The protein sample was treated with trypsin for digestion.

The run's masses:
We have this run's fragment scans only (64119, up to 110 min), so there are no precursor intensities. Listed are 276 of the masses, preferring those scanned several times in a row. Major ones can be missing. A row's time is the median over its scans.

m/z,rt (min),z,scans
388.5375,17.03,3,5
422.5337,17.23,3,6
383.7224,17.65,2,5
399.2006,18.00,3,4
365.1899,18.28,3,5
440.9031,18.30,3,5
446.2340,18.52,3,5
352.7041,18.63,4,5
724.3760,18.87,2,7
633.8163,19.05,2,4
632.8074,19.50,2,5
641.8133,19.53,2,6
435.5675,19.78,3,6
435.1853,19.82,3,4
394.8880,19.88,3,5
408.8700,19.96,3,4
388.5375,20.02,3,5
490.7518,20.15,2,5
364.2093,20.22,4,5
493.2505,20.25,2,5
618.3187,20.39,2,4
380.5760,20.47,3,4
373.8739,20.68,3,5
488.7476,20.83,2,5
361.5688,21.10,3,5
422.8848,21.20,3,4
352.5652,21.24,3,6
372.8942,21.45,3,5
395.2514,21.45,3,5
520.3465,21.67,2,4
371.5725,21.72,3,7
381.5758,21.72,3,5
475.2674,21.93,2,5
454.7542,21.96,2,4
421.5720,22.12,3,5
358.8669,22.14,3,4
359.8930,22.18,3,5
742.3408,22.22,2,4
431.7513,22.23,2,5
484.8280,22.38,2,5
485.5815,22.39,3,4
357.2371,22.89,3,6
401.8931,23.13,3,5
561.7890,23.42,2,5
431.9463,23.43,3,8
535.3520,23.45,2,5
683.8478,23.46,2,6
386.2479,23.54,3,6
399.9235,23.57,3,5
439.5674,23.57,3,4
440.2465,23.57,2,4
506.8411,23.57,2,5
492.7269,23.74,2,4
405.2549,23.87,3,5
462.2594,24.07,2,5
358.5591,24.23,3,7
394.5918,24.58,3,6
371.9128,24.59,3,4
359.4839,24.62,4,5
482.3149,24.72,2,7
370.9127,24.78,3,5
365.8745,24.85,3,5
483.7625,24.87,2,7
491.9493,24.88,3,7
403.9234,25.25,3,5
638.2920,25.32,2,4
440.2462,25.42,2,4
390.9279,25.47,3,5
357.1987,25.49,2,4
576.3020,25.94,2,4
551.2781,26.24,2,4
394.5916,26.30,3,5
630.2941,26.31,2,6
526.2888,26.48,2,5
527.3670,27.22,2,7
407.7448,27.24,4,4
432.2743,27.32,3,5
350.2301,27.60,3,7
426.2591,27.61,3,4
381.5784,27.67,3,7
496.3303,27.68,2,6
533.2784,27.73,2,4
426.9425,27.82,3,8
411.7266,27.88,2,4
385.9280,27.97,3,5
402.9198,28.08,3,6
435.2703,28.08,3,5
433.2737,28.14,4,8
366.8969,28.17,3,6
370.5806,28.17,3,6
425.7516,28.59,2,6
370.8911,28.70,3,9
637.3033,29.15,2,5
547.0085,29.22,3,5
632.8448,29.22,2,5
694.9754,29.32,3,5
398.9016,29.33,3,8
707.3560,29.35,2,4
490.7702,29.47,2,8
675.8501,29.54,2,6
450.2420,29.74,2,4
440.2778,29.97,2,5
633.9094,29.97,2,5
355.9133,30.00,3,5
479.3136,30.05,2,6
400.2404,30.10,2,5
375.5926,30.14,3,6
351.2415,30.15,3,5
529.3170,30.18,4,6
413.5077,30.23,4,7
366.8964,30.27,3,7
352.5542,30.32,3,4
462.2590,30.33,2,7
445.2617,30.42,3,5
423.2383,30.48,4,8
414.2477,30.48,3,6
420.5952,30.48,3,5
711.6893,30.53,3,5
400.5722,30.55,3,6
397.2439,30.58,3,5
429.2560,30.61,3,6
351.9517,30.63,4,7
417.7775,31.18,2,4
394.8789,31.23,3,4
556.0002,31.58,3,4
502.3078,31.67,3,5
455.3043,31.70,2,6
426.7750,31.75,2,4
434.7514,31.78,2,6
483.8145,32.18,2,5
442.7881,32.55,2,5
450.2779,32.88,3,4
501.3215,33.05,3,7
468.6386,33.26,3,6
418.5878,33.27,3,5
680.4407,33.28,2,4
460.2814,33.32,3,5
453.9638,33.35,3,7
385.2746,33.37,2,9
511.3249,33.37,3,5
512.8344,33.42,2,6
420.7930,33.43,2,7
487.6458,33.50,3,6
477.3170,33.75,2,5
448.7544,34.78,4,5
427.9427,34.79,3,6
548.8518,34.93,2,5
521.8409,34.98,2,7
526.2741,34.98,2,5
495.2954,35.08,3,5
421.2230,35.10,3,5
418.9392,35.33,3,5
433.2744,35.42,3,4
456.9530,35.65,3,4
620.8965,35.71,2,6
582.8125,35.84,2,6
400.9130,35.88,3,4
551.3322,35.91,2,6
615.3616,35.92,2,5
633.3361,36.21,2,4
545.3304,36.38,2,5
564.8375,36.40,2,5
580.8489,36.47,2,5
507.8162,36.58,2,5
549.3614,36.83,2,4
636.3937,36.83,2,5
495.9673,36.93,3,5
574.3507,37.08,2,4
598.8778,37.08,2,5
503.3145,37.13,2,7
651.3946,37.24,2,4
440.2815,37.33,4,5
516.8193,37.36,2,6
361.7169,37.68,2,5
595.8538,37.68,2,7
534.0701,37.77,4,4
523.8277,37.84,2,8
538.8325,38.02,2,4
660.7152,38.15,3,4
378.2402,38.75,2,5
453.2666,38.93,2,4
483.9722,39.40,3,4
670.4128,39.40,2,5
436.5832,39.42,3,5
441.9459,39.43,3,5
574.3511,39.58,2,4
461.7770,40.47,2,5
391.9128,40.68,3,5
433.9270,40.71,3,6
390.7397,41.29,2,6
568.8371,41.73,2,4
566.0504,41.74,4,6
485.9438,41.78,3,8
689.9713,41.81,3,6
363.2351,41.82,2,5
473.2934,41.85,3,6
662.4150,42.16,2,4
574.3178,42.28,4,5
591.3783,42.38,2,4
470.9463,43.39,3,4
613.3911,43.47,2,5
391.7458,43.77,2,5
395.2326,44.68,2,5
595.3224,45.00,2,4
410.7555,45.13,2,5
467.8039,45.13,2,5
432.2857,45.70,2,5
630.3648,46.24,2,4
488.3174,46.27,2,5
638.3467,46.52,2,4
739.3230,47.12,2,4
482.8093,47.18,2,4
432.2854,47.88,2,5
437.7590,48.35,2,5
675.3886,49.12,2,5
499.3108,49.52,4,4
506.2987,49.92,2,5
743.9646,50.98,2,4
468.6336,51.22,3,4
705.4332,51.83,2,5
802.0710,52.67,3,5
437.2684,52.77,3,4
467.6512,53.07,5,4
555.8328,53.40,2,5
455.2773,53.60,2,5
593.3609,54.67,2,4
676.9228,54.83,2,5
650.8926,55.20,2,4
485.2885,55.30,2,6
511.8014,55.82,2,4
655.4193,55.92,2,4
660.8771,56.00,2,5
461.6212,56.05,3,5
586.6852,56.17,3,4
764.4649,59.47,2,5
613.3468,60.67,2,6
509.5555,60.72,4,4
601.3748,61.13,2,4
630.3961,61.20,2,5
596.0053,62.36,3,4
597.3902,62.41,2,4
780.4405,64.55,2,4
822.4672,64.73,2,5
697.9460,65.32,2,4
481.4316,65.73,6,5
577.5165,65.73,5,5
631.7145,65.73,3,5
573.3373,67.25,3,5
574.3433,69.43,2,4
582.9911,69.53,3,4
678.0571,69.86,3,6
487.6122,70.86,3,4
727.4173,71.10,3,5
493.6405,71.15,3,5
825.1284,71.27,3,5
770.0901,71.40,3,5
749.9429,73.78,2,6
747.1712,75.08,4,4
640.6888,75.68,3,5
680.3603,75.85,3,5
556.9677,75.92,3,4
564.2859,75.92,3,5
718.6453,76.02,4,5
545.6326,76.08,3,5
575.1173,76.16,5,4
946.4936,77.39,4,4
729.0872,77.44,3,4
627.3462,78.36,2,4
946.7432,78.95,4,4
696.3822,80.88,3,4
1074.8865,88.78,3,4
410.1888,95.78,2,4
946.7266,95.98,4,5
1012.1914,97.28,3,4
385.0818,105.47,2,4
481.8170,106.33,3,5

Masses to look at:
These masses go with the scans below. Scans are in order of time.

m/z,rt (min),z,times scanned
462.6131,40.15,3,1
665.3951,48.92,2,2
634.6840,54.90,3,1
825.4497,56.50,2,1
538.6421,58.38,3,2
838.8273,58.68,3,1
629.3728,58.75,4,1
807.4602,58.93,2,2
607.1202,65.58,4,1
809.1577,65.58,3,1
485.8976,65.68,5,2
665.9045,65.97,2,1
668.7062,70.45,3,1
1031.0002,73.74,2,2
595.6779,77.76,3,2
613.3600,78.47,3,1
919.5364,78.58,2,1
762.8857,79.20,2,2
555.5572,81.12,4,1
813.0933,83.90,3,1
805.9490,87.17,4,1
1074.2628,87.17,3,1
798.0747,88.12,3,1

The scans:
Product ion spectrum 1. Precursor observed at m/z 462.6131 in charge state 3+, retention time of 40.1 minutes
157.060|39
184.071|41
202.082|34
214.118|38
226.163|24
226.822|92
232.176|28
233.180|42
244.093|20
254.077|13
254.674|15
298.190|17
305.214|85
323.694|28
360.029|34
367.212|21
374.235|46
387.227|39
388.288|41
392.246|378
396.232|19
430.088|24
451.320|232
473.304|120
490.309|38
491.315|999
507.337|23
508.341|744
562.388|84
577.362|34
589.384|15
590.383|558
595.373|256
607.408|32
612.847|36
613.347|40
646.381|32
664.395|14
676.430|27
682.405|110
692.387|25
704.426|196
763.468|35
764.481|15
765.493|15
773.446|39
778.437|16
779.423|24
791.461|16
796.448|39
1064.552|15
Best candidate: (+304.21)-SVVNSSGK(+304.21)
Chance of being right: 0.99
Assignments:
157.060|39 unknown
184.071|41 int(NS-H2O)
202.082|34 int(NS)
214.118|38 int(VN)
226.163|24 y1²⁺
226.822|92 unknown
232.176|28 unknown
233.180|42 unknown
244.093|20 unknown
254.077|13 unknown
254.674|15 y2²⁺
298.190|17 y3²⁺
305.214|85 tag ion
323.694|28 unknown
360.029|34 unknown
367.212|21 unknown
374.235|46 unknown
387.227|39 unknown
388.288|41 unknown
392.246|378 b1
396.232|19 unknown
430.088|24 unknown
451.320|232 y1
473.304|120 b2-H2O
490.309|38 unknown
491.315|999 b2
507.337|23 unknown
508.341|744 y2
562.388|84 a3
577.362|34 y3-H2O
589.384|15 unknown
590.383|558 b3
595.373|256 y3
607.408|32 unknown
612.847|36 unknown
613.347|40 unknown
646.381|32 unknown
664.395|14 y4-H2O
676.430|27 a4
682.405|110 y4
692.387|25 unknown
704.426|196 b4
763.468|35 a5
764.481|15 unknown
765.493|15 unknown
773.446|39 b5-H2O
778.437|16 y5-H2O
779.423|24 y5-NH3
791.461|16 b5
796.448|39 y5
1064.552|15 unknown

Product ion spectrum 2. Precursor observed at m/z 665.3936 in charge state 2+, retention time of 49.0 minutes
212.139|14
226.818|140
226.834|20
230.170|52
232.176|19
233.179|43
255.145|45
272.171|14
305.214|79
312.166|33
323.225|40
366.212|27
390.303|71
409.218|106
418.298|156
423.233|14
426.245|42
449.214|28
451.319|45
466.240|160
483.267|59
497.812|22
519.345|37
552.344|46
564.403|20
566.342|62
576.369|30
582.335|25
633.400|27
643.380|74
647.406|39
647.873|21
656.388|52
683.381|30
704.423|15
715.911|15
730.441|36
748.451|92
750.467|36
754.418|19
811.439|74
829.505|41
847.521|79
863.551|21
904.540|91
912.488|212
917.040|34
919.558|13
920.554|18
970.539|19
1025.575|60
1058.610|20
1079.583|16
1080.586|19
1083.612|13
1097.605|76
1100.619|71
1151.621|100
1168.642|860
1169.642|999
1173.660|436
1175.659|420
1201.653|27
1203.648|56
Best candidate: (+304.21)-LTGATVGPGPR
Chance of being right: 0.99
Assignments:
212.139|14 unknown
226.818|140 unknown
226.834|20 unknown
230.170|52 unknown
232.176|19 unknown
233.179|43 unknown
255.145|45 y2-NH3
272.171|14 y2
305.214|79 tag ion
312.166|33 y3-NH3
323.225|40 unknown
366.212|27 unknown
390.303|71 a1
409.218|106 y4-NH3
418.298|156 b1
423.233|14 unknown
426.245|42 y4
449.214|28 unknown
451.319|45 unknown
466.240|160 y5-NH3
483.267|59 y5
497.812|22 unknown
519.345|37 b2
552.344|46 unknown
564.403|20 unknown
566.342|62 unknown
576.369|30 b3
582.335|25 y6
633.400|27 unknown
643.380|74 unknown
647.406|39 b4
647.873|21 unknown
656.388|52 precursor-H2O²⁺
683.381|30 y7
704.423|15 unknown
715.911|15 unknown
730.441|36 b5-H2O
748.451|92 b5
750.467|36 unknown
754.418|19 y8
811.439|74 y9
829.505|41 b6-H2O
847.521|79 b6
863.551|21 unknown
904.540|91 b7
912.488|212 y10
917.040|34 unknown
919.558|13 unknown
920.554|18 unknown
970.539|19 unknown
1025.575|60 unknown
1058.610|20 b9
1079.583|16 unknown
1080.586|19 unknown
1083.612|13 unknown
1097.605|76 unknown
1100.619|71 unknown
1151.621|100 unknown
1168.642|860 unknown
1169.642|999 unknown
1173.660|436 unknown
1175.659|420 unknown
1201.653|27 unknown
1203.648|56 unknown

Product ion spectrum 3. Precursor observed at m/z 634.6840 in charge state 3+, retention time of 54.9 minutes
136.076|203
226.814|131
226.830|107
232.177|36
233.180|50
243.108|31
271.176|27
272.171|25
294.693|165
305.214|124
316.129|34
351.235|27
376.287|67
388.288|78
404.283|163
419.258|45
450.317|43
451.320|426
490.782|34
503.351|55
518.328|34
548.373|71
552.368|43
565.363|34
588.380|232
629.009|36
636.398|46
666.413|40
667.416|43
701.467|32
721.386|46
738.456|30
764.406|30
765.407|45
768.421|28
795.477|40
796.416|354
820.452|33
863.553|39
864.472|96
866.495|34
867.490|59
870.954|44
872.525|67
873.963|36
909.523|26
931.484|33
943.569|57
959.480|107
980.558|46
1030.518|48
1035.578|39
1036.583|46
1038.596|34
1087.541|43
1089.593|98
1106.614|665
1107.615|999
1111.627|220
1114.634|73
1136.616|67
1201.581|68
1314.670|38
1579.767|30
Best candidate: (+304.21)-NVDYYAGNLHK(+304.21)
Chance of being right: 0.99
Assignments:
136.076|203 imm Y
226.814|131 unknown
226.830|107 unknown
232.177|36 unknown
233.180|50 unknown
243.108|31 int(AGN)
271.176|27 unknown
272.171|25 unknown
294.693|165 y2²⁺
305.214|124 tag ion
316.129|34 unknown
351.235|27 y3²⁺
376.287|67 unknown
388.288|78 unknown
404.283|163 unknown
419.258|45 b1
450.317|43 unknown
451.320|426 y1
490.782|34 unknown
503.351|55 unknown
518.328|34 b2
548.373|71 unknown
552.368|43 unknown
565.363|34 unknown
588.380|232 y2
629.009|36 precursor-NH3³⁺
636.398|46 unknown
666.413|40 unknown
667.416|43 unknown
701.467|32 y3
721.386|46 unknown
738.456|30 unknown
764.406|30 unknown
765.407|45 unknown
768.421|28 a4
795.477|40 unknown
796.416|354 b4
820.452|33 unknown
863.553|39 unknown
864.472|96 unknown
866.495|34 unknown
867.490|59 unknown
870.954|44 unknown
872.525|67 y5
873.963|36 unknown
909.523|26 unknown
931.484|33 a5
943.569|57 y6
959.480|107 b5
980.558|46 unknown
1030.518|48 b6
1035.578|39 unknown
1036.583|46 unknown
1038.596|34 unknown
1087.541|43 b7
1089.593|98 y7-NH3
1106.614|665 unknown
1107.615|999 unknown
1111.627|220 unknown
1114.634|73 unknown
1136.616|67 unknown
1201.581|68 b8
1314.670|38 b9
1579.767|30 unknown

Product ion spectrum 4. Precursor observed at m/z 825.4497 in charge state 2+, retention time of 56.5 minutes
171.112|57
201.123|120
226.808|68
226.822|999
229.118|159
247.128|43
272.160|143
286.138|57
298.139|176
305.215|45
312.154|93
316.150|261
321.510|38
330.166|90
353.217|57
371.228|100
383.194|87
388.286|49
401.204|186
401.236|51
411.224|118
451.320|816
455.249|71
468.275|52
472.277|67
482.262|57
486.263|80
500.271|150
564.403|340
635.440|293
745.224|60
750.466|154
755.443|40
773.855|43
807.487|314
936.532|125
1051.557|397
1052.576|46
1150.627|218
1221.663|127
Best candidate: VESLAVDEGDAIK(+304.21)
Chance of being right: 0.99
Assignments:
171.112|57 int(AV)
201.123|120 a2
226.808|68 unknown
226.822|999 unknown
229.118|159 b2
247.128|43 unknown
272.160|143 int(SLA)
286.138|57 int(AVD)
298.139|176 b3-H2O
305.215|45 tag ion
312.154|93 int(ESL-H2O)
316.150|261 b3
321.510|38 unknown
330.166|90 int(ESL)
353.217|57 unknown
371.228|100 int(SLAV)
383.194|87 unknown
388.286|49 unknown
401.204|186 int(ESLA)
401.236|51 unknown
411.224|118 b4-H2O
451.320|816 y1
455.249|71 unknown
468.275|52 unknown
472.277|67 a5
482.262|57 b5-H2O
486.263|80 unknown
500.271|150 b5
564.403|340 y2
635.440|293 y3
745.224|60 unknown
750.466|154 y4
755.443|40 unknown
773.855|43 unknown
807.487|314 y5
936.532|125 y6
1051.557|397 y7
1052.576|46 unknown
1150.627|218 y8
1221.663|127 y9

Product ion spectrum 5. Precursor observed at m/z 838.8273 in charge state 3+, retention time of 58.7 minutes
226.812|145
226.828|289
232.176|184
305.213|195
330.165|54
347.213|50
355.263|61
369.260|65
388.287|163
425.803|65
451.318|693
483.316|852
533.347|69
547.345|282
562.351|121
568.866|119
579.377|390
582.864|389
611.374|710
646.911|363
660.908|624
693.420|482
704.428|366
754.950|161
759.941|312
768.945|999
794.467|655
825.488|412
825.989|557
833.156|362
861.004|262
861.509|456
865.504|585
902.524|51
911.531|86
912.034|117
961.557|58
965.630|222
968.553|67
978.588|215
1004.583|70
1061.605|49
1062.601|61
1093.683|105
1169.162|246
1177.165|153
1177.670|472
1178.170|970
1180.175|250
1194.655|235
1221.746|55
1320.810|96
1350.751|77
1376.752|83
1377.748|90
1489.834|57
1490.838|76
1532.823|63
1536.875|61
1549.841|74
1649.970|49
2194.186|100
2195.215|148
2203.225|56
Best candidate: (+304.21)-K(+304.21)LDQAGVSELATNQK(+304.21)
Chance of being right: 0.99
Assignments:
226.812|145 unknown
226.828|289 unknown
232.176|184 unknown
305.213|195 tag ion
330.165|54 int(SEL)
347.213|50 y3²⁺
355.263|61 unknown
369.260|65 b1²⁺
388.287|163 unknown
425.803|65 b2²⁺
451.318|693 y1
483.316|852 b3²⁺
533.347|69 unknown
547.345|282 b4²⁺
562.351|121 y2-NH3
568.866|119 unknown
579.377|390 y2
582.864|389 b5²⁺
611.374|710 b6²⁺
646.911|363 unknown
660.908|624 b7²⁺
693.420|482 y3
704.428|366 b8²⁺
754.950|161 unknown
759.941|312 b9-H2O²⁺
768.945|999 b9²⁺
794.467|655 y4
825.488|412 b10²⁺
825.989|557 b10²⁺ iso1
833.156|362 precursor-NH3³⁺
861.004|262 b11²⁺
861.509|456 b11²⁺ iso1
865.504|585 y5
902.524|51 b12-H2O²⁺
911.531|86 b12²⁺
912.034|117 b12²⁺ iso1
961.557|58 y6-NH3
965.630|222 b3
968.553|67 b13²⁺
978.588|215 y6
1004.583|70 unknown
1061.605|49 unknown
1062.601|61 unknown
1093.683|105 b4
1169.162|246 unknown
1177.165|153 unknown
1177.670|472 unknown
1178.170|970 unknown
1180.175|250 unknown
1194.655|235 y8
1221.746|55 b6
1320.810|96 b7
1350.751|77 y10
1376.752|83 unknown
1377.748|90 unknown
1489.834|57 unknown
1490.838|76 unknown
1532.823|63 y12-NH3
1536.875|61 b9
1549.841|74 y12
1649.970|49 b10
2194.186|100 unknown
2195.215|148 unknown
2203.225|56 unknown

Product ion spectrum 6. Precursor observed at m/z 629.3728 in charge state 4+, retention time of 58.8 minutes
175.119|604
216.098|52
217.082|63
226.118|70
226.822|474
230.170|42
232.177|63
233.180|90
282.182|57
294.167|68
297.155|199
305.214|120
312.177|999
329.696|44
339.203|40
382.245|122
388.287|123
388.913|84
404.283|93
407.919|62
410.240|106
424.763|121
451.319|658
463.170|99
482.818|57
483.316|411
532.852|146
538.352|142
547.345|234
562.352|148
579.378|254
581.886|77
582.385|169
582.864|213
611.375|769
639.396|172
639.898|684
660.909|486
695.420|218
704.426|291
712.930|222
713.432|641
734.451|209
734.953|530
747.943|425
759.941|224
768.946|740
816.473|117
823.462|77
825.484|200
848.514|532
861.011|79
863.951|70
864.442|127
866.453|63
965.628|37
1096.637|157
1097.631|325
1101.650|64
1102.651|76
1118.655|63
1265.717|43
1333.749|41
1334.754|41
Same neutral mass as scan 5, in a different charge state and at about the same time. The peaks in common include that scan's b6²⁺, b7²⁺, b8²⁺, b9²⁺, b10²⁺, b11²⁺, y1 and y2.
Best candidate: (+304.21)-K(+304.21)LDQAGVSELATNQK(+304.21)
Chance of being right: 0.99
Assignments:
175.119|604 unknown
216.098|52 unknown
217.082|63 unknown
226.118|70 unknown
226.822|474 unknown
230.170|42 unknown
232.177|63 unknown
233.180|90 unknown
282.182|57 unknown
294.167|68 unknown
297.155|199 unknown
305.214|120 tag ion
312.177|999 unknown
329.696|44 unknown
339.203|40 unknown
382.245|122 unknown
388.287|123 unknown
388.913|84 unknown
404.283|93 unknown
407.919|62 unknown
410.240|106 unknown
424.763|121 unknown
451.319|658 y1
463.170|99 unknown
482.818|57 unknown
483.316|411 b3²⁺
532.852|146 unknown
538.352|142 unknown
547.345|234 b4²⁺
562.352|148 y2-NH3
579.378|254 y2
581.886|77 unknown
582.385|169 unknown
582.864|213 b5²⁺
611.375|769 b6²⁺
639.396|172 unknown
639.898|684 unknown
660.909|486 b7²⁺
695.420|218 b8-H2O²⁺
704.426|291 b8²⁺
712.930|222 unknown
713.432|641 unknown
734.451|209 unknown
734.953|530 unknown
747.943|425 unknown
759.941|224 b9-H2O²⁺
768.946|740 b9²⁺
816.473|117 unknown
823.462|77 unknown
825.484|200 b10²⁺
848.514|532 unknown
861.011|79 b11²⁺
863.951|70 unknown
864.442|127 unknown
866.453|63 unknown
965.628|37 b3
1096.637|157 unknown
1097.631|325 unknown
1101.650|64 unknown
1102.651|76 unknown
1118.655|63 unknown
1265.717|43 unknown
1333.749|41 unknown
1334.754|41 unknown

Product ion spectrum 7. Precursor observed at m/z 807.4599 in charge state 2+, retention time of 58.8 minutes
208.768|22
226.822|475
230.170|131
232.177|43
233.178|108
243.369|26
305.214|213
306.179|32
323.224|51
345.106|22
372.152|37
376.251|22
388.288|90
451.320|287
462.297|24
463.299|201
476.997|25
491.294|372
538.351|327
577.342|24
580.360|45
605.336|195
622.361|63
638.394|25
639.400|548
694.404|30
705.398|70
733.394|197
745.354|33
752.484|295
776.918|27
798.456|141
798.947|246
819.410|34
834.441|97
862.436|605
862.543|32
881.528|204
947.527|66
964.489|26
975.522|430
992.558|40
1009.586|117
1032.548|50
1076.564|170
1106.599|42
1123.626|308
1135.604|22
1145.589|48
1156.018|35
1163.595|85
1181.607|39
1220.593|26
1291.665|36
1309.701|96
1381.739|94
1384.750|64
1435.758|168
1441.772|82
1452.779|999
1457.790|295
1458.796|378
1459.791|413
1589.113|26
Best candidate: (+304.21)-WNQEITSK(+304.21)
Chance of being right: 0.99
Assignments:
208.768|22 unknown
226.822|475 unknown
230.170|131 unknown
232.177|43 unknown
233.178|108 unknown
243.369|26 unknown
305.214|213 tag ion
306.179|32 unknown
323.224|51 unknown
345.106|22 unknown
372.152|37 int(NQE)
376.251|22 unknown
388.288|90 unknown
451.320|287 y1
462.297|24 unknown
463.299|201 a1
476.997|25 unknown
491.294|372 b1
538.351|327 y2
577.342|24 a2
580.360|45 unknown
605.336|195 b2
622.361|63 unknown
638.394|25 unknown
639.400|548 y3
694.404|30 unknown
705.398|70 a3
733.394|197 b3
745.354|33 unknown
752.484|295 y4
776.918|27 unknown
798.456|141 precursor-H2O²⁺
798.947|246 precursor-NH3²⁺
819.410|34 unknown
834.441|97 a4
862.436|605 b4
862.543|32 unknown
881.528|204 y5
947.527|66 a5
964.489|26 unknown
975.522|430 b5
992.558|40 y6-NH3
1009.586|117 y6
1032.548|50 unknown
1076.564|170 b6
1106.599|42 y7-NH3
1123.626|308 y7
1135.604|22 a7
1145.589|48 b7-H2O
1156.018|35 unknown
1163.595|85 b7
1181.607|39 unknown
1220.593|26 unknown
1291.665|36 unknown
1309.701|96 unknown
1381.739|94 unknown
1384.750|64 unknown
1435.758|168 unknown
1441.772|82 unknown
1452.779|999 unknown
1457.790|295 unknown
1458.796|378 unknown
1459.791|413 unknown
1589.113|26 unknown

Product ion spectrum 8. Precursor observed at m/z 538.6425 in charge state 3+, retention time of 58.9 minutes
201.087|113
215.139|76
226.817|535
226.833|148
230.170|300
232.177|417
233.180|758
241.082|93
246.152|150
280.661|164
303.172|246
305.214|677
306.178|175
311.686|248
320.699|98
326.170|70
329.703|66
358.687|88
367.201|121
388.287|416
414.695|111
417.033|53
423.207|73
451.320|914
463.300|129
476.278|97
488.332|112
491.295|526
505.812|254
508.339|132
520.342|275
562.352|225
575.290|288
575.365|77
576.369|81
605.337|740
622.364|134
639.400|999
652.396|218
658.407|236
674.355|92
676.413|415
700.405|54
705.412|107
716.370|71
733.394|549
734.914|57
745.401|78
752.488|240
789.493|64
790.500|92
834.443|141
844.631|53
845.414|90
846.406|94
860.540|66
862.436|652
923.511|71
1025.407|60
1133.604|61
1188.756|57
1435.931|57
Same neutral mass as scan 7, in a different charge state and at about the same time. Shared peaks include scan 7's b1, b2, b3, b4, y1, y3 and y4.
Best candidate: (+304.21)-WNQEITSK(+304.21)
Chance of being right: 0.99
Assignments:
201.087|113 unknown
215.139|76 int(IT)
226.817|535 unknown
226.833|148 unknown
230.170|300 unknown
232.177|417 unknown
233.180|758 unknown
241.082|93 unknown
246.152|150 unknown
280.661|164 unknown
303.172|246 unknown
305.214|677 tag ion
306.178|175 unknown
311.686|248 unknown
320.699|98 unknown
326.170|70 unknown
329.703|66 unknown
358.687|88 unknown
367.201|121 unknown
388.287|416 unknown
414.695|111 unknown
417.033|53 unknown
423.207|73 unknown
451.320|914 y1
463.300|129 a1
476.278|97 unknown
488.332|112 unknown
491.295|526 b1
505.812|254 unknown
508.339|132 unknown
520.342|275 y2-H2O
562.352|225 unknown
575.290|288 unknown
575.365|77 unknown
576.369|81 unknown
605.337|740 b2
622.364|134 unknown
639.400|999 y3
652.396|218 unknown
658.407|236 unknown
674.355|92 unknown
676.413|415 unknown
700.405|54 unknown
705.412|107 unknown
716.370|71 b3-NH3
733.394|549 b3
734.914|57 unknown
745.401|78 unknown
752.488|240 y4
789.493|64 unknown
790.500|92 unknown
834.443|141 a4
844.631|53 unknown
845.414|90 b4-NH3
846.406|94 unknown
860.540|66 unknown
862.436|652 b4
923.511|71 unknown
1025.407|60 unknown
1133.604|61 unknown
1188.756|57 unknown
1435.931|57 unknown

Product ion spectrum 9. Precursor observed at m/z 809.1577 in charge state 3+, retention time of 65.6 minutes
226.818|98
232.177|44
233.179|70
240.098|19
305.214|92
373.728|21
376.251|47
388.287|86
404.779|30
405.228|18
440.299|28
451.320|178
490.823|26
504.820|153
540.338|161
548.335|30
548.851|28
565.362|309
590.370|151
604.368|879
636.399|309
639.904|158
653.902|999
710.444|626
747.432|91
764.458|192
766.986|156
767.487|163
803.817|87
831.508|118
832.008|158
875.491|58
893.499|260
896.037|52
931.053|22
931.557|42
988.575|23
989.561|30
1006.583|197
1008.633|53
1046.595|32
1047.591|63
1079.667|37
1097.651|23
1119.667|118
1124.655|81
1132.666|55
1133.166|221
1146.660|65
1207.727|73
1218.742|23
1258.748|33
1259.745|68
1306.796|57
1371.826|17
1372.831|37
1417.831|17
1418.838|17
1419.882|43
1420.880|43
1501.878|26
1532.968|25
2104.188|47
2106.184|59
Best candidate: (+304.21)-AK(+304.21)AEAQVIIEQANK(+304.21)
Chance of being right: 0.99
Assignments:
226.818|98 unknown
232.177|44 unknown
233.179|70 unknown
240.098|19 unknown
305.214|92 tag ion
373.728|21 unknown
376.251|47 b1
388.287|86 unknown
404.779|30 b2²⁺
405.228|18 unknown
440.299|28 b3²⁺
451.320|178 y1
490.823|26 unknown
504.820|153 b4²⁺
540.338|161 b5²⁺
548.335|30 y2-NH3
548.851|28 unknown
565.362|309 y2
590.370|151 unknown
604.368|879 b6²⁺
636.399|309 y3
639.904|158 unknown
653.902|999 b7²⁺
710.444|626 b8²⁺
747.432|91 y4-NH3
764.458|192 y4
766.986|156 b9²⁺
767.487|163 b9²⁺ iso1
803.817|87 unknown
831.508|118 b10²⁺
832.008|158 b10²⁺ iso1
875.491|58 y5-H2O
893.499|260 y5
896.037|52 unknown
931.053|22 b12²⁺
931.557|42 b12²⁺ iso1
988.575|23 y6-H2O
989.561|30 y6-NH3
1006.583|197 y6
1008.633|53 b4
1046.595|32 unknown
1047.591|63 unknown
1079.667|37 b5
1097.651|23 unknown
1119.667|118 y7
1124.655|81 unknown
1132.666|55 unknown
1133.166|221 unknown
1146.660|65 unknown
1207.727|73 b6
1218.742|23 y8
1258.748|33 unknown
1259.745|68 unknown
1306.796|57 b7
1371.826|17 unknown
1372.831|37 unknown
1417.831|17 y10
1418.838|17 y10 iso1
1419.882|43 b8
1420.880|43 b8 iso1
1501.878|26 unknown
1532.968|25 b9
2104.188|47 unknown
2106.184|59 unknown

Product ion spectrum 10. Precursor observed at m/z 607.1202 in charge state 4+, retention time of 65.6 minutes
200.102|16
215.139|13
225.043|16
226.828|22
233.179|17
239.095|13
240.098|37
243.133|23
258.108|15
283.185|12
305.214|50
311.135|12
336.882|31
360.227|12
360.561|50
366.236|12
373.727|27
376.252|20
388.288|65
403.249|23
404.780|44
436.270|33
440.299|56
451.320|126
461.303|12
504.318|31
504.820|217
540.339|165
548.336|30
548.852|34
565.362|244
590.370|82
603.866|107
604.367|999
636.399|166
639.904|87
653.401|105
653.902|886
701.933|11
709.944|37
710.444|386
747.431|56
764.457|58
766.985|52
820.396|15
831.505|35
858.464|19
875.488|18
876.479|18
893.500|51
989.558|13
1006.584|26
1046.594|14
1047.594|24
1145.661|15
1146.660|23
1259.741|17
Same neutral mass as scan 9, in a different charge state and at about the same time. Recurring here: that scan's b9²⁺, b10²⁺, y1, y2, y3, y4, y5 and y6.
Best candidate: (+304.21)-AK(+304.21)AEAQVIIEQANK(+304.21)
Chance of being right: 0.99
Assignments:
200.102|16 int(AQ)
215.139|13 int(IE-CO)
225.043|16 unknown
226.828|22 unknown
233.179|17 unknown
239.095|13 unknown
240.098|37 int(EQ-H2O)
243.133|23 int(IE)
258.108|15 int(EQ)
283.185|12 y2²⁺
305.214|50 tag ion
311.135|12 unknown
336.882|31 unknown
360.227|12 unknown
360.561|50 unknown
366.236|12 unknown
373.727|27 unknown
376.252|20 b1
388.288|65 unknown
403.249|23 unknown
404.780|44 b2²⁺
436.270|33 unknown
440.299|56 b3²⁺
451.320|126 y1
461.303|12 unknown
504.318|31 unknown
504.820|217 b4²⁺
540.339|165 b5²⁺
548.336|30 y2-NH3
548.852|34 unknown
565.362|244 y2
590.370|82 unknown
603.866|107 unknown
604.367|999 b6²⁺
636.399|166 y3
639.904|87 unknown
653.401|105 unknown
653.902|886 b7²⁺
701.933|11 b8-NH3²⁺
709.944|37 unknown
710.444|386 b8²⁺
747.431|56 y4-NH3
764.457|58 y4
766.985|52 b9²⁺
820.396|15 unknown
831.505|35 b10²⁺
858.464|19 unknown
875.488|18 y5-H2O
876.479|18 y5-NH3
893.500|51 y5
989.558|13 y6-NH3
1006.584|26 y6
1046.594|14 unknown
1047.594|24 unknown
1145.661|15 unknown
1146.660|23 unknown
1259.741|17 unknown

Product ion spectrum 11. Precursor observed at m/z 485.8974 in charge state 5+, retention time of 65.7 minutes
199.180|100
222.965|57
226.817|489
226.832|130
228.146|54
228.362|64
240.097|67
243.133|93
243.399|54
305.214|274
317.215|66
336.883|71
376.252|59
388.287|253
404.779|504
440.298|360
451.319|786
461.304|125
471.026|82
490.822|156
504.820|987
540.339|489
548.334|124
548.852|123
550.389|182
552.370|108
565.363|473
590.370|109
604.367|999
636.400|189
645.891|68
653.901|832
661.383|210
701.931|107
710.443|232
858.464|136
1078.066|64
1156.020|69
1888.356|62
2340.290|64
Same neutral mass as scan 9, at another charge and at about the same time. Recurring here: scan 9's b4²⁺, b5²⁺, b6²⁺, b7²⁺, b8²⁺, y1, y2 and y3.
Best candidate: (+304.21)-AK(+304.21)AEAQVIIEQANK(+304.21)
Chance of being right: 0.99
Assignments:
199.180|100 unknown
222.965|57 unknown
226.817|489 unknown
226.832|130 unknown
228.146|54 unknown
228.362|64 unknown
240.097|67 unknown
243.133|93 int(IE)
243.399|54 unknown
305.214|274 tag ion
317.215|66 unknown
336.883|71 unknown
376.252|59 b1
388.287|253 unknown
404.779|504 b2²⁺
440.298|360 b3²⁺
451.319|786 y1
461.304|125 unknown
471.026|82 unknown
490.822|156 unknown
504.820|987 b4²⁺
540.339|489 b5²⁺
548.334|124 y2-NH3
548.852|123 unknown
550.389|182 unknown
552.370|108 unknown
565.363|473 y2
590.370|109 unknown
604.367|999 b6²⁺
636.400|189 y3
645.891|68 unknown
653.901|832 b7²⁺
661.383|210 unknown
701.931|107 b8-NH3²⁺
710.443|232 b8²⁺
858.464|136 unknown
1078.066|64 unknown
1156.020|69 unknown
1888.356|62 unknown
2340.290|64 unknown

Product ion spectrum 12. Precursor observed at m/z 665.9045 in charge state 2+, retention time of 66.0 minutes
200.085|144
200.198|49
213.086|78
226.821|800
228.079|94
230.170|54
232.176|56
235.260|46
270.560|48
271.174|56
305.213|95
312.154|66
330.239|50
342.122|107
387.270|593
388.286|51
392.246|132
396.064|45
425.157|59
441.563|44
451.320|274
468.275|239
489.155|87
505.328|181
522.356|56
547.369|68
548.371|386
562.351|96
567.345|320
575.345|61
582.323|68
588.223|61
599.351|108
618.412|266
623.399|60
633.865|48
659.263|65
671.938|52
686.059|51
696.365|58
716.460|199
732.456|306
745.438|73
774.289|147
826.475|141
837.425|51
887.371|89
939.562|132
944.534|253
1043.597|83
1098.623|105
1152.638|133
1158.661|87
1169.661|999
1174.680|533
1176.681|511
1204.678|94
Best candidate: (+304.21)-SIINPDVIR
Chance of being right: 0.99
Assignments:
200.085|144 unknown
200.198|49 unknown
213.086|78 unknown
226.821|800 unknown
228.079|94 unknown
230.170|54 unknown
232.176|56 unknown
235.260|46 unknown
270.560|48 unknown
271.174|56 y2-NH3
305.213|95 tag ion
312.154|66 int(PDV)
330.239|50 unknown
342.122|107 unknown
387.270|593 y3
388.286|51 unknown
392.246|132 b1
396.064|45 unknown
425.157|59 unknown
441.563|44 unknown
451.320|274 unknown
468.275|239 unknown
489.155|87 unknown
505.328|181 b2
522.356|56 unknown
547.369|68 unknown
548.371|386 unknown
562.351|96 unknown
567.345|320 unknown
575.345|61 unknown
582.323|68 y5-NH3
588.223|61 unknown
599.351|108 y5
618.412|266 b3
623.399|60 unknown
633.865|48 unknown
659.263|65 unknown
671.938|52 unknown
686.059|51 unknown
696.365|58 y6-NH3
716.460|199 unknown
732.456|306 b4
745.438|73 unknown
774.289|147 unknown
826.475|141 y7
837.425|51 unknown
887.371|89 unknown
939.562|132 y8
944.534|253 b6
1043.597|83 b7
1098.623|105 unknown
1152.638|133 unknown
1158.661|87 unknown
1169.661|999 unknown
1174.680|533 unknown
1176.681|511 unknown
1204.678|94 unknown

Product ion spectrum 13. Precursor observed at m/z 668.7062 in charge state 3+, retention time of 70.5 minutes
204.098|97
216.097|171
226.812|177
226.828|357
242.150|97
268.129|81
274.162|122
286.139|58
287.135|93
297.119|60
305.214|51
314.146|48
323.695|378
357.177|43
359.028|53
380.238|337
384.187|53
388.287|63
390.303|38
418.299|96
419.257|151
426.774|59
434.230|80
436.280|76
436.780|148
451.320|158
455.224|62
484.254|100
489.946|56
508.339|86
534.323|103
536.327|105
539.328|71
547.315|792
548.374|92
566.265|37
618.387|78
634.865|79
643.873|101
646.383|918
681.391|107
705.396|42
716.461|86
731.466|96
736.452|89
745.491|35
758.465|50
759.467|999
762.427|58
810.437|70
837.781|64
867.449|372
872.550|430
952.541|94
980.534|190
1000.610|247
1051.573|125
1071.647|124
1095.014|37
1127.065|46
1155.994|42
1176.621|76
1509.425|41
Best candidate: (+304.21)-NQVLLQANTSVLSQAN
Chance of being right: 0.99
Assignments:
204.098|97 y2
216.097|171 int(NT)
226.812|177 unknown
226.828|357 unknown
242.150|97 int(LQ)
268.129|81 unknown
274.162|122 unknown
286.139|58 unknown
287.135|93 int(ANT)
297.119|60 unknown
305.214|51 tag ion
314.146|48 y3-H2O
323.695|378 unknown
357.177|43 unknown
359.028|53 unknown
380.238|337 unknown
384.187|53 unknown
388.287|63 unknown
390.303|38 unknown
418.299|96 unknown
419.257|151 b1
426.774|59 unknown
434.230|80 unknown
436.280|76 unknown
436.780|148 unknown
451.320|158 unknown
455.224|62 unknown
484.254|100 unknown
489.946|56 unknown
508.339|86 unknown
534.323|103 unknown
536.327|105 unknown
539.328|71 unknown
547.315|792 b2
548.374|92 unknown
566.265|37 unknown
618.387|78 a3
634.865|79 unknown
643.873|101 unknown
646.383|918 b3
681.391|107 unknown
705.396|42 unknown
716.461|86 unknown
731.466|96 unknown
736.452|89 unknown
745.491|35 unknown
758.465|50 unknown
759.467|999 b4
762.427|58 unknown
810.437|70 unknown
837.781|64 unknown
867.449|372 unknown
872.550|430 b5
952.541|94 unknown
980.534|190 unknown
1000.610|247 b6
1051.573|125 unknown
1071.647|124 b7
1095.014|37 unknown
1127.065|46 unknown
1155.994|42 unknown
1176.621|76 unknown
1509.425|41 unknown

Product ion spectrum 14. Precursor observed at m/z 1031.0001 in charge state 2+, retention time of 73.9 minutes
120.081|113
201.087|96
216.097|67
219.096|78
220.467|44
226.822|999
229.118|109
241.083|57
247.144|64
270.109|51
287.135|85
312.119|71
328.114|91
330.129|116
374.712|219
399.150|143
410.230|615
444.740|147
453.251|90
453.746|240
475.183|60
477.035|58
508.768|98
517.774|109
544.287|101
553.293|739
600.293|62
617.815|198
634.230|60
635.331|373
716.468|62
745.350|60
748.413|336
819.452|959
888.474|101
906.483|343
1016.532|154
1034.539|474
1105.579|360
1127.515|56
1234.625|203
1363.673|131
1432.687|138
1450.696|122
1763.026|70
Best candidate: no confident match

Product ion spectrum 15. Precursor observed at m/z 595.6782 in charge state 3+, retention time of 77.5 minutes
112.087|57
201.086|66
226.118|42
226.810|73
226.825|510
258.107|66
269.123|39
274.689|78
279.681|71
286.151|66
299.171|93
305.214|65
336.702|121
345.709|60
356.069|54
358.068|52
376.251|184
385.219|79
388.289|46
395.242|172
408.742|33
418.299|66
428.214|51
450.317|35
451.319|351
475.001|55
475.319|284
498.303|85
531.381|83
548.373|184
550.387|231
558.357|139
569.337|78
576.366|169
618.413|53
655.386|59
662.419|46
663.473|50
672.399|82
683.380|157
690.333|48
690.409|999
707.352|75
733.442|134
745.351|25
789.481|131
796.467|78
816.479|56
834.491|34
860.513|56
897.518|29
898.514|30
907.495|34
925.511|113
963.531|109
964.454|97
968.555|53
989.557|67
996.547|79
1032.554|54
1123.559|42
Best candidate: (+304.21)-AVTNVAELNALVE(-18.01)R
Chance of being right: 0.85
Assignments:
112.087|57 imm R-NH3
201.086|66 int(AE)
226.118|42 unknown
226.810|73 unknown
226.825|510 unknown
258.107|66 unknown
269.123|39 y2-NH3
274.689|78 unknown
279.681|71 unknown
286.151|66 y2
299.171|93 int(LNA)
305.214|65 tag ion
336.702|121 unknown
345.709|60 unknown
356.069|54 unknown
358.068|52 unknown
376.251|184 b1
385.219|79 y3
388.289|46 unknown
395.242|172 unknown
408.742|33 unknown
418.299|66 unknown
428.214|51 int(AELN)
450.317|35 unknown
451.319|351 unknown
475.001|55 unknown
475.319|284 b2
498.303|85 y4
531.381|83 unknown
548.373|184 a3
550.387|231 unknown
558.357|139 b3-H2O
569.337|78 y5
576.366|169 b3
618.413|53 unknown
655.386|59 unknown
662.419|46 a4
663.473|50 unknown
672.399|82 b4-H2O
683.380|157 y6
690.333|48 unknown
690.409|999 b4
707.352|75 unknown
733.442|134 unknown
745.351|25 unknown
789.481|131 b5
796.467|78 y7
816.479|56 unknown
834.491|34 unknown
860.513|56 b6
897.518|29 unknown
898.514|30 unknown
907.495|34 y8-H2O
925.511|113 y8
963.531|109 unknown
964.454|97 unknown
968.555|53 unknown
989.557|67 b7
996.547|79 y9
1032.554|54 unknown
1123.559|42 unknown

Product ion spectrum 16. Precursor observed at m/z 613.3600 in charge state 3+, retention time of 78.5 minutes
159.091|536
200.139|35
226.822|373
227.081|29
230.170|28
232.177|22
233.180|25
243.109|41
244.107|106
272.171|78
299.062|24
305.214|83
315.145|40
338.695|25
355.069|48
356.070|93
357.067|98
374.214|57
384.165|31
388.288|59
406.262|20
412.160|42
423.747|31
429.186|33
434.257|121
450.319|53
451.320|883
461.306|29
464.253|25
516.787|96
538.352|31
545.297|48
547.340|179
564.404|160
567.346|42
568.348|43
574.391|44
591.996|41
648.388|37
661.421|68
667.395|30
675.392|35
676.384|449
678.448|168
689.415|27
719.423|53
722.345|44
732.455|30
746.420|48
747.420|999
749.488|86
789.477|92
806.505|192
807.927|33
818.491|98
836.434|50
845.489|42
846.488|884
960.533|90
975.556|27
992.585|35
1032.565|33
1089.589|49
Best candidate: (+304.21)-EIEAVWGANIK(+304.21)
Chance of being right: 0.99
Assignments:
159.091|536 imm W
200.139|35 unknown
226.822|373 unknown
227.081|29 unknown
230.170|28 unknown
232.177|22 unknown
233.180|25 unknown
243.109|41 int(GAN)
244.107|106 int(WG)
272.171|78 unknown
299.062|24 unknown
305.214|83 tag ion
315.145|40 int(WGA)
338.695|25 unknown
355.069|48 unknown
356.070|93 unknown
357.067|98 unknown
374.214|57 unknown
384.165|31 unknown
388.288|59 unknown
406.262|20 a1
412.160|42 unknown
423.747|31 unknown
429.186|33 int(WGAN)
434.257|121 b1
450.319|53 unknown
451.320|883 y1
461.306|29 unknown
464.253|25 unknown
516.787|96 unknown
538.352|31 unknown
545.297|48 unknown
547.340|179 b2
564.404|160 y2
567.346|42 unknown
568.348|43 unknown
574.391|44 unknown
591.996|41 unknown
648.388|37 a3
661.421|68 y3-NH3
667.395|30 unknown
675.392|35 unknown
676.384|449 b3
678.448|168 y3
689.415|27 unknown
719.423|53 a4
722.345|44 unknown
732.455|30 y4-NH3
746.420|48 unknown
747.420|999 b4
749.488|86 y4
789.477|92 y5-NH3
806.505|192 y5
807.927|33 unknown
818.491|98 a5
836.434|50 unknown
845.489|42 unknown
846.488|884 b5
960.533|90 unknown
975.556|27 y6-NH3
992.585|35 y6
1032.565|33 b6
1089.589|49 b7

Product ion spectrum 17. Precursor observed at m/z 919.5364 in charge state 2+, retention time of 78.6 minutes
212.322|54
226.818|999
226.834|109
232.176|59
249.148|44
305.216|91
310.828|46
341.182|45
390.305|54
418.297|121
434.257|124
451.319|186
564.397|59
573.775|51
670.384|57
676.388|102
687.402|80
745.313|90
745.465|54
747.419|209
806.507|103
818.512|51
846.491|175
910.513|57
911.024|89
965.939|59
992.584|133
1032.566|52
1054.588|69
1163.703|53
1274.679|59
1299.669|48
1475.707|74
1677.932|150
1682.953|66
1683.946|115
Same neutral mass as scan 16, at another charge and at about the same time. The peaks in common include that scan's b3, b4, b5, b6, y1, y2, y5 and y6.
Best candidate: (+304.21)-EIEAVWGANIK(+304.21)
Chance of being right: 0.99
Assignments:
212.322|54 unknown
226.818|999 unknown
226.834|109 unknown
232.176|59 unknown
249.148|44 unknown
305.216|91 tag ion
310.828|46 unknown
341.182|45 unknown
390.305|54 unknown
418.297|121 unknown
434.257|124 b1
451.319|186 y1
564.397|59 y2
573.775|51 unknown
670.384|57 unknown
676.388|102 b3
687.402|80 unknown
745.313|90 unknown
745.465|54 unknown
747.419|209 b4
806.507|103 y5
818.512|51 unknown
846.491|175 b5
910.513|57 unknown
911.024|89 precursor-NH3²⁺
965.939|59 unknown
992.584|133 y6
1032.566|52 b6
1054.588|69 unknown
1163.703|53 unknown
1274.679|59 b9
1299.669|48 unknown
1475.707|74 unknown
1677.932|150 unknown
1682.953|66 unknown
1683.946|115 unknown

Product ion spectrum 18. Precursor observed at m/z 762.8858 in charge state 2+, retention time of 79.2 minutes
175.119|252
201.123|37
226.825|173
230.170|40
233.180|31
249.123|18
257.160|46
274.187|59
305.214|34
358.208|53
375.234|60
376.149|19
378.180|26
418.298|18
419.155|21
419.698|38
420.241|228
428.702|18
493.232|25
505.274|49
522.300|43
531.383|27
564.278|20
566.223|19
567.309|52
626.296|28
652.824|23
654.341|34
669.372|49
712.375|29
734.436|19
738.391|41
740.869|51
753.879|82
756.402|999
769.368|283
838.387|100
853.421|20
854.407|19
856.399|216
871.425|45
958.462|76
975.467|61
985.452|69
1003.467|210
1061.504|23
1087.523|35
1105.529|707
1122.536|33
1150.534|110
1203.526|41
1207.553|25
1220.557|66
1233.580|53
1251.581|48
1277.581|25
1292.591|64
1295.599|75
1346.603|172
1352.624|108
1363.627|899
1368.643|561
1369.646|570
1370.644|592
Best candidate: (+304.21)-DFSDSFFTVR
Chance of being right: 0.99
Assignments:
175.119|252 y1
201.123|37 int(TV)
226.825|173 unknown
230.170|40 unknown
233.180|31 unknown
249.123|18 int(FT)
257.160|46 y2-NH3
274.187|59 y2
305.214|34 tag ion
358.208|53 y3-NH3
375.234|60 y3
376.149|19 unknown
378.180|26 unknown
418.298|18 unknown
419.155|21 unknown
419.698|38 unknown
420.241|228 b1
428.702|18 unknown
493.232|25 unknown
505.274|49 y4-NH3
522.300|43 y4
531.383|27 unknown
564.278|20 unknown
566.223|19 unknown
567.309|52 b2
626.296|28 unknown
652.824|23 unknown
654.341|34 b3
669.372|49 y5
712.375|29 unknown
734.436|19 unknown
738.391|41 y6-H2O
740.869|51 unknown
753.879|82 precursor-H2O²⁺
756.402|999 y6
769.368|283 b4
838.387|100 b5-H2O
853.421|20 y7-H2O
854.407|19 y7-NH3
856.399|216 b5
871.425|45 y7
958.462|76 y8
975.467|61 a6
985.452|69 b6-H2O
1003.467|210 b6
1061.504|23 unknown
1087.523|35 y9-H2O
1105.529|707 y9
1122.536|33 a7
1150.534|110 b7
1203.526|41 unknown
1207.553|25 unknown
1220.557|66 unknown
1233.580|53 b8-H2O
1251.581|48 b8
1277.581|25 unknown
1292.591|64 unknown
1295.599|75 unknown
1346.603|172 unknown
1352.624|108 unknown
1363.627|899 unknown
1368.643|561 unknown
1369.646|570 unknown
1370.644|592 unknown

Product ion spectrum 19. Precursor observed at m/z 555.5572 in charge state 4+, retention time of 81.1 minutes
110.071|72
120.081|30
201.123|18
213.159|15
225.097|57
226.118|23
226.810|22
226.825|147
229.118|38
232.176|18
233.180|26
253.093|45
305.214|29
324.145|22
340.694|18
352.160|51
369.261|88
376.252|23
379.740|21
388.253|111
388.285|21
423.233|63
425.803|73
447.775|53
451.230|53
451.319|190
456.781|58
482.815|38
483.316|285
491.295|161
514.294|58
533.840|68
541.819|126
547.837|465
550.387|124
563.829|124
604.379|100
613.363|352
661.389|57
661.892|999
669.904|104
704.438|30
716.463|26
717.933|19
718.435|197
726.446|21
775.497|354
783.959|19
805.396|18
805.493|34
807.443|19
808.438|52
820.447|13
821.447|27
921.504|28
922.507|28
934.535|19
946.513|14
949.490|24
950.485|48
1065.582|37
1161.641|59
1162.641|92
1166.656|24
Best candidate: unassigned

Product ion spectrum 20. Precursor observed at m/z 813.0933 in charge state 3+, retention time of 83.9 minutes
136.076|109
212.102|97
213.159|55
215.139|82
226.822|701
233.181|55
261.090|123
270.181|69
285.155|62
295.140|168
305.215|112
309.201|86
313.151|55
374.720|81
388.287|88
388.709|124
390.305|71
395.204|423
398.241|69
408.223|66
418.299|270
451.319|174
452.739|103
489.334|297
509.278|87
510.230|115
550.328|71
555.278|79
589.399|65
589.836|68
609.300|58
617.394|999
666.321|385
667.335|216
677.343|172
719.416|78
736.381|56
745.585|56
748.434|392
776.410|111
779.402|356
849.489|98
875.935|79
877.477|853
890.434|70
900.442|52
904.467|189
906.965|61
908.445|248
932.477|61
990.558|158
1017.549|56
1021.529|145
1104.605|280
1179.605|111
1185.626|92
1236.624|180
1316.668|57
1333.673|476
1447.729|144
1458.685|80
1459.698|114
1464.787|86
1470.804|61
Best candidate: (+304.21)-LAQMEINPGGTLELGVDYGR
Chance of being right: 0.99
Assignments:
136.076|109 imm Y
212.102|97 int(NP)
213.159|55 unknown
215.139|82 int(TL)
226.822|701 unknown
233.181|55 unknown
261.090|123 int(ME)
270.181|69 int(LGV)
285.155|62 unknown
295.140|168 unknown
305.215|112 tag ion
309.201|86 unknown
313.151|55 int(PGGT)
374.720|81 unknown
388.287|88 unknown
388.709|124 unknown
390.305|71 a1
395.204|423 y3
398.241|69 unknown
408.223|66 unknown
418.299|270 b1
451.319|174 unknown
452.739|103 unknown
489.334|297 b2
509.278|87 unknown
510.230|115 y4
550.328|71 unknown
555.278|79 int(PGGTLE)
589.399|65 a3
589.836|68 unknown
609.300|58 y5
617.394|999 b3
666.321|385 y6
667.335|216 y13²⁺
677.343|172 unknown
719.416|78 unknown
736.381|56 unknown
745.585|56 unknown
748.434|392 b4
776.410|111 unknown
779.402|356 y7
849.489|98 unknown
875.935|79 unknown
877.477|853 b5
890.434|70 y8-H2O
900.442|52 unknown
904.467|189 unknown
906.965|61 unknown
908.445|248 y8
932.477|61 unknown
990.558|158 b6
1017.549|56 unknown
1021.529|145 y9
1104.605|280 b7
1179.605|111 y11
1185.626|92 unknown
1236.624|180 y12
1316.668|57 unknown
1333.673|476 y13
1447.729|144 y14
1458.685|80 unknown
1459.698|114 unknown
1464.787|86 unknown
1470.804|61 unknown

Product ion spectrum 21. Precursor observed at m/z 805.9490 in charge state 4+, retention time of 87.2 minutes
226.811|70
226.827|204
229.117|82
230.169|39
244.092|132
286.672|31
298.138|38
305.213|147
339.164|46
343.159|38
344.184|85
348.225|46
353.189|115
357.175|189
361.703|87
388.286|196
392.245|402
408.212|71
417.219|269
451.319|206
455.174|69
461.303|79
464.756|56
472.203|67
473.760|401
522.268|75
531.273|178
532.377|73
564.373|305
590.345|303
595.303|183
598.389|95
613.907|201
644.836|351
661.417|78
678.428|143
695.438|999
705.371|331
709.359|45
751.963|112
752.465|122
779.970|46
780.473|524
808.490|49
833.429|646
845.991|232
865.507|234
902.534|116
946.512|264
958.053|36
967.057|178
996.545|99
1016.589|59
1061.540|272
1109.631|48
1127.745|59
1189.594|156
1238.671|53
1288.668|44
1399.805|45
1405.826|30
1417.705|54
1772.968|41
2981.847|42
Best candidate: (+304.21)-SPTDQLDQVELMGFEVK(+304.21)PFK(+304.21)
Chance of being right: 0.99
Assignments:
226.811|70 unknown
226.827|204 unknown
229.117|82 int(LD)
230.169|39 unknown
244.092|132 int(DQ)
286.672|31 unknown
298.138|38 unknown
305.213|147 tag ion
339.164|46 unknown
343.159|38 int(DQV)
344.184|85 unknown
348.225|46 y3²⁺
353.189|115 unknown
357.175|189 int(DQL)
361.703|87 unknown
388.286|196 unknown
392.245|402 b1
408.212|71 unknown
417.219|269 unknown
451.319|206 y1
455.174|69 unknown
461.303|79 a2
464.756|56 unknown
472.203|67 int(DQLD)
473.760|401 unknown
522.268|75 unknown
531.273|178 unknown
532.377|73 int(VK(+304.21))
564.373|305 y4²⁺
590.345|303 b3
595.303|183 unknown
598.389|95 y2
613.907|201 y5²⁺
644.836|351 unknown
661.417|78 int(EVK(+304.21))
678.428|143 y6²⁺
695.438|999 y3
705.371|331 b4
709.359|45 unknown
751.963|112 y7²⁺
752.465|122 y7²⁺ iso1
779.970|46 unknown
780.473|524 y8²⁺
808.490|49 int(FEVK(+304.21))
833.429|646 b5
845.991|232 y9²⁺
865.507|234 unknown
902.534|116 y10²⁺
946.512|264 b6
958.053|36 y11-H2O²⁺
967.057|178 y11²⁺
996.545|99 unknown
1016.589|59 y12²⁺
1061.540|272 b7
1109.631|48 unknown
1127.745|59 y4
1189.594|156 b8
1238.671|53 unknown
1288.668|44 b9
1399.805|45 unknown
1405.826|30 unknown
1417.705|54 b10
1772.968|41 unknown
2981.847|42 unknown

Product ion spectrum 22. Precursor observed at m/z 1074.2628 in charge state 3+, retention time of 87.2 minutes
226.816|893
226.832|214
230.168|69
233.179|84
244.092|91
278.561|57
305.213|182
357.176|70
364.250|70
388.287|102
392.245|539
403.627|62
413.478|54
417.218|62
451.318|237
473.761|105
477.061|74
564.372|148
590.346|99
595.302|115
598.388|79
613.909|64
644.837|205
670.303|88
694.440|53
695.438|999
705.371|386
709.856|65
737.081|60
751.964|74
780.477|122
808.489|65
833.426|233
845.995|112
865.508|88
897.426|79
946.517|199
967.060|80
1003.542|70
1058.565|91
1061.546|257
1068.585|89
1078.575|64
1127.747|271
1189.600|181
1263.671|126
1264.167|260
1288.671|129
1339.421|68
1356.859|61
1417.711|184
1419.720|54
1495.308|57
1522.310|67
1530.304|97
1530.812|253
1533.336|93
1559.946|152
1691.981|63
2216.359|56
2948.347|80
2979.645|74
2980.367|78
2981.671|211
Same neutral mass as scan 21, in a different charge state and at about the same time. The peaks in common include that scan's y3, y4, y4²⁺, y5²⁺, y7²⁺, y8²⁺, y9²⁺ and y11²⁺.
Best candidate: (+304.21)-SPTDQLDQVELMGFEVK(+304.21)PFK(+304.21)
Chance of being right: 0.99
Assignments:
226.816|893 unknown
226.832|214 unknown
230.168|69 unknown
233.179|84 unknown
244.092|91 int(DQ)
278.561|57 unknown
305.213|182 tag ion
357.176|70 int(DQL)
364.250|70 a1
388.287|102 unknown
392.245|539 b1
403.627|62 unknown
413.478|54 unknown
417.218|62 unknown
451.318|237 y1
473.761|105 unknown
477.061|74 unknown
564.372|148 y4²⁺
590.346|99 b3
595.302|115 unknown
598.388|79 y2
613.909|64 y5²⁺
644.837|205 unknown
670.303|88 int(PTDQLD)
694.440|53 unknown
695.438|999 y3
705.371|386 b4
709.856|65 unknown
737.081|60 unknown
751.964|74 y7²⁺
780.477|122 y8²⁺
808.489|65 int(FEVK(+304.21))
833.426|233 b5
845.995|112 y9²⁺
865.508|88 unknown
897.426|79 unknown
946.517|199 b6
967.060|80 y11²⁺
1003.542|70 unknown
1058.565|91 unknown
1061.546|257 b7
1068.585|89 precursor-NH3³⁺
1078.575|64 unknown
1127.747|271 y4
1189.600|181 b8
1263.671|126 b17²⁺
1264.167|260 b17²⁺ iso1
1288.671|129 b9
1339.421|68 unknown
1356.859|61 unknown
1417.711|184 b10
1419.720|54 unknown
1495.308|57 unknown
1522.310|67 unknown
1530.304|97 unknown
1530.812|253 b11
1533.336|93 unknown
1559.946|152 y8
1691.981|63 unknown
2216.359|56 unknown
2948.347|80 unknown
2979.645|74 unknown
2980.367|78 unknown
2981.671|211 unknown

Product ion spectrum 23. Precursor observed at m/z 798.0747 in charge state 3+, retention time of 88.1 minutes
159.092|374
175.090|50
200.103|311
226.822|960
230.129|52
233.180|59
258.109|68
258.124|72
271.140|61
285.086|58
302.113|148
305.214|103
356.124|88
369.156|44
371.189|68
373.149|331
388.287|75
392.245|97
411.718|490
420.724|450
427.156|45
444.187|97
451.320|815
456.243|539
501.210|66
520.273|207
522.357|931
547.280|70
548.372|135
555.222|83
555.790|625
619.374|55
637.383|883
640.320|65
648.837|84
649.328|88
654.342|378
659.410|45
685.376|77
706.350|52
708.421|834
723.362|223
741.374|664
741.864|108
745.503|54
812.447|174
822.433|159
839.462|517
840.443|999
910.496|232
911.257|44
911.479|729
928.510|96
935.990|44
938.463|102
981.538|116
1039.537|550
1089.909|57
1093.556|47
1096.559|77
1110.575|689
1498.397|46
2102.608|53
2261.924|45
Best candidate: (+304.21)-SFDSVAQAWDAAMADAK(+304.21)
Chance of being right: 0.99
Assignments:
159.092|374 imm W
175.090|50 unknown
200.103|311 int(AQ)
226.822|960 unknown
230.129|52 int(AW-CO)
233.180|59 unknown
258.109|68 int(DAA)
258.124|72 int(AW)
271.140|61 int(AQA)
285.086|58 unknown
302.113|148 int(WD)
305.214|103 tag ion
356.124|88 unknown
369.156|44 unknown
371.189|68 unknown
373.149|331 int(AWD)
388.287|75 unknown
392.245|97 b1
411.718|490 y5-NH3²⁺
420.724|450 unknown
427.156|45 unknown
444.187|97 int(AWDA)
451.320|815 y1
456.243|539 unknown
501.210|66 int(QAWD)
520.273|207 unknown
522.357|931 y2
547.280|70 unknown
548.372|135 unknown
555.222|83 unknown
555.790|625 unknown
619.374|55 y3-H2O
637.383|883 y3
640.320|65 unknown
648.837|84 unknown
649.328|88 unknown
654.342|378 b3
659.410|45 unknown
685.376|77 unknown
706.350|52 unknown
708.421|834 y4
723.362|223 b4-H2O
741.374|664 b4
741.864|108 unknown
745.503|54 unknown
812.447|174 a5
822.433|159 b5-H2O
839.462|517 y5
840.443|999 b5
910.496|232 y6
911.257|44 unknown
911.479|729 b6
928.510|96 unknown
935.990|44 unknown
938.463|102 unknown
981.538|116 y7
1039.537|550 b7
1089.909|57 unknown
1093.556|47 b8-NH3
1096.559|77 y8
1110.575|689 b8
1498.397|46 unknown
2102.608|53 unknown
2261.924|45 unknown

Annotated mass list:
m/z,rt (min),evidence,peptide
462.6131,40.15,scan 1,(+304.21)-SVVNSSGK(+304.21)
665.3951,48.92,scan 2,(+304.21)-LTGATVGPGPR
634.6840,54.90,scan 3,(+304.21)-NVDYYAGNLHK(+304.21)
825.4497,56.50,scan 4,VESLAVDEGDAIK(+304.21)
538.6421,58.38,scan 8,(+304.21)-WNQEITSK(+304.21)
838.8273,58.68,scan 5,(+304.21)-K(+304.21)LDQAGVSELATNQK(+304.21)
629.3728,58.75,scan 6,(+304.21)-K(+304.21)LDQAGVSELATNQK(+304.21)
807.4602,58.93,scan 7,(+304.21)-WNQEITSK(+304.21)
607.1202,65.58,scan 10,(+304.21)-AK(+304.21)AEAQVIIEQANK(+304.21)
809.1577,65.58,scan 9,(+304.21)-AK(+304.21)AEAQVIIEQANK(+304.21)
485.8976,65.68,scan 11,(+304.21)-AK(+304.21)AEAQVIIEQANK(+304.21)
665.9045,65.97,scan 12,(+304.21)-SIINPDVIR
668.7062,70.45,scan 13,(+304.21)-NQVLLQANTSVLSQAN
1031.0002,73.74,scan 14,unknown
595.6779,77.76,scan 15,(+304.21)-AVTNVAELNALVE(-18.01)R
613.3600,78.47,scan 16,(+304.21)-EIEAVWGANIK(+304.21)
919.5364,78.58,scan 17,(+304.21)-EIEAVWGANIK(+304.21)
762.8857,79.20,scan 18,(+304.21)-DFSDSFFTVR
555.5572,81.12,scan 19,unknown
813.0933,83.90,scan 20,(+304.21)-LAQMEINPGGTLELGVDYGR
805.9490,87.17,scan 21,(+304.21)-SPTDQLDQVELMGFEVK(+304.21)PFK(+304.21)
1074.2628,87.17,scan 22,(+304.21)-SPTDQLDQVELMGFEVK(+304.21)PFK(+304.21)
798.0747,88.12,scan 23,(+304.21)-SFDSVAQAWDAAMADAK(+304.21)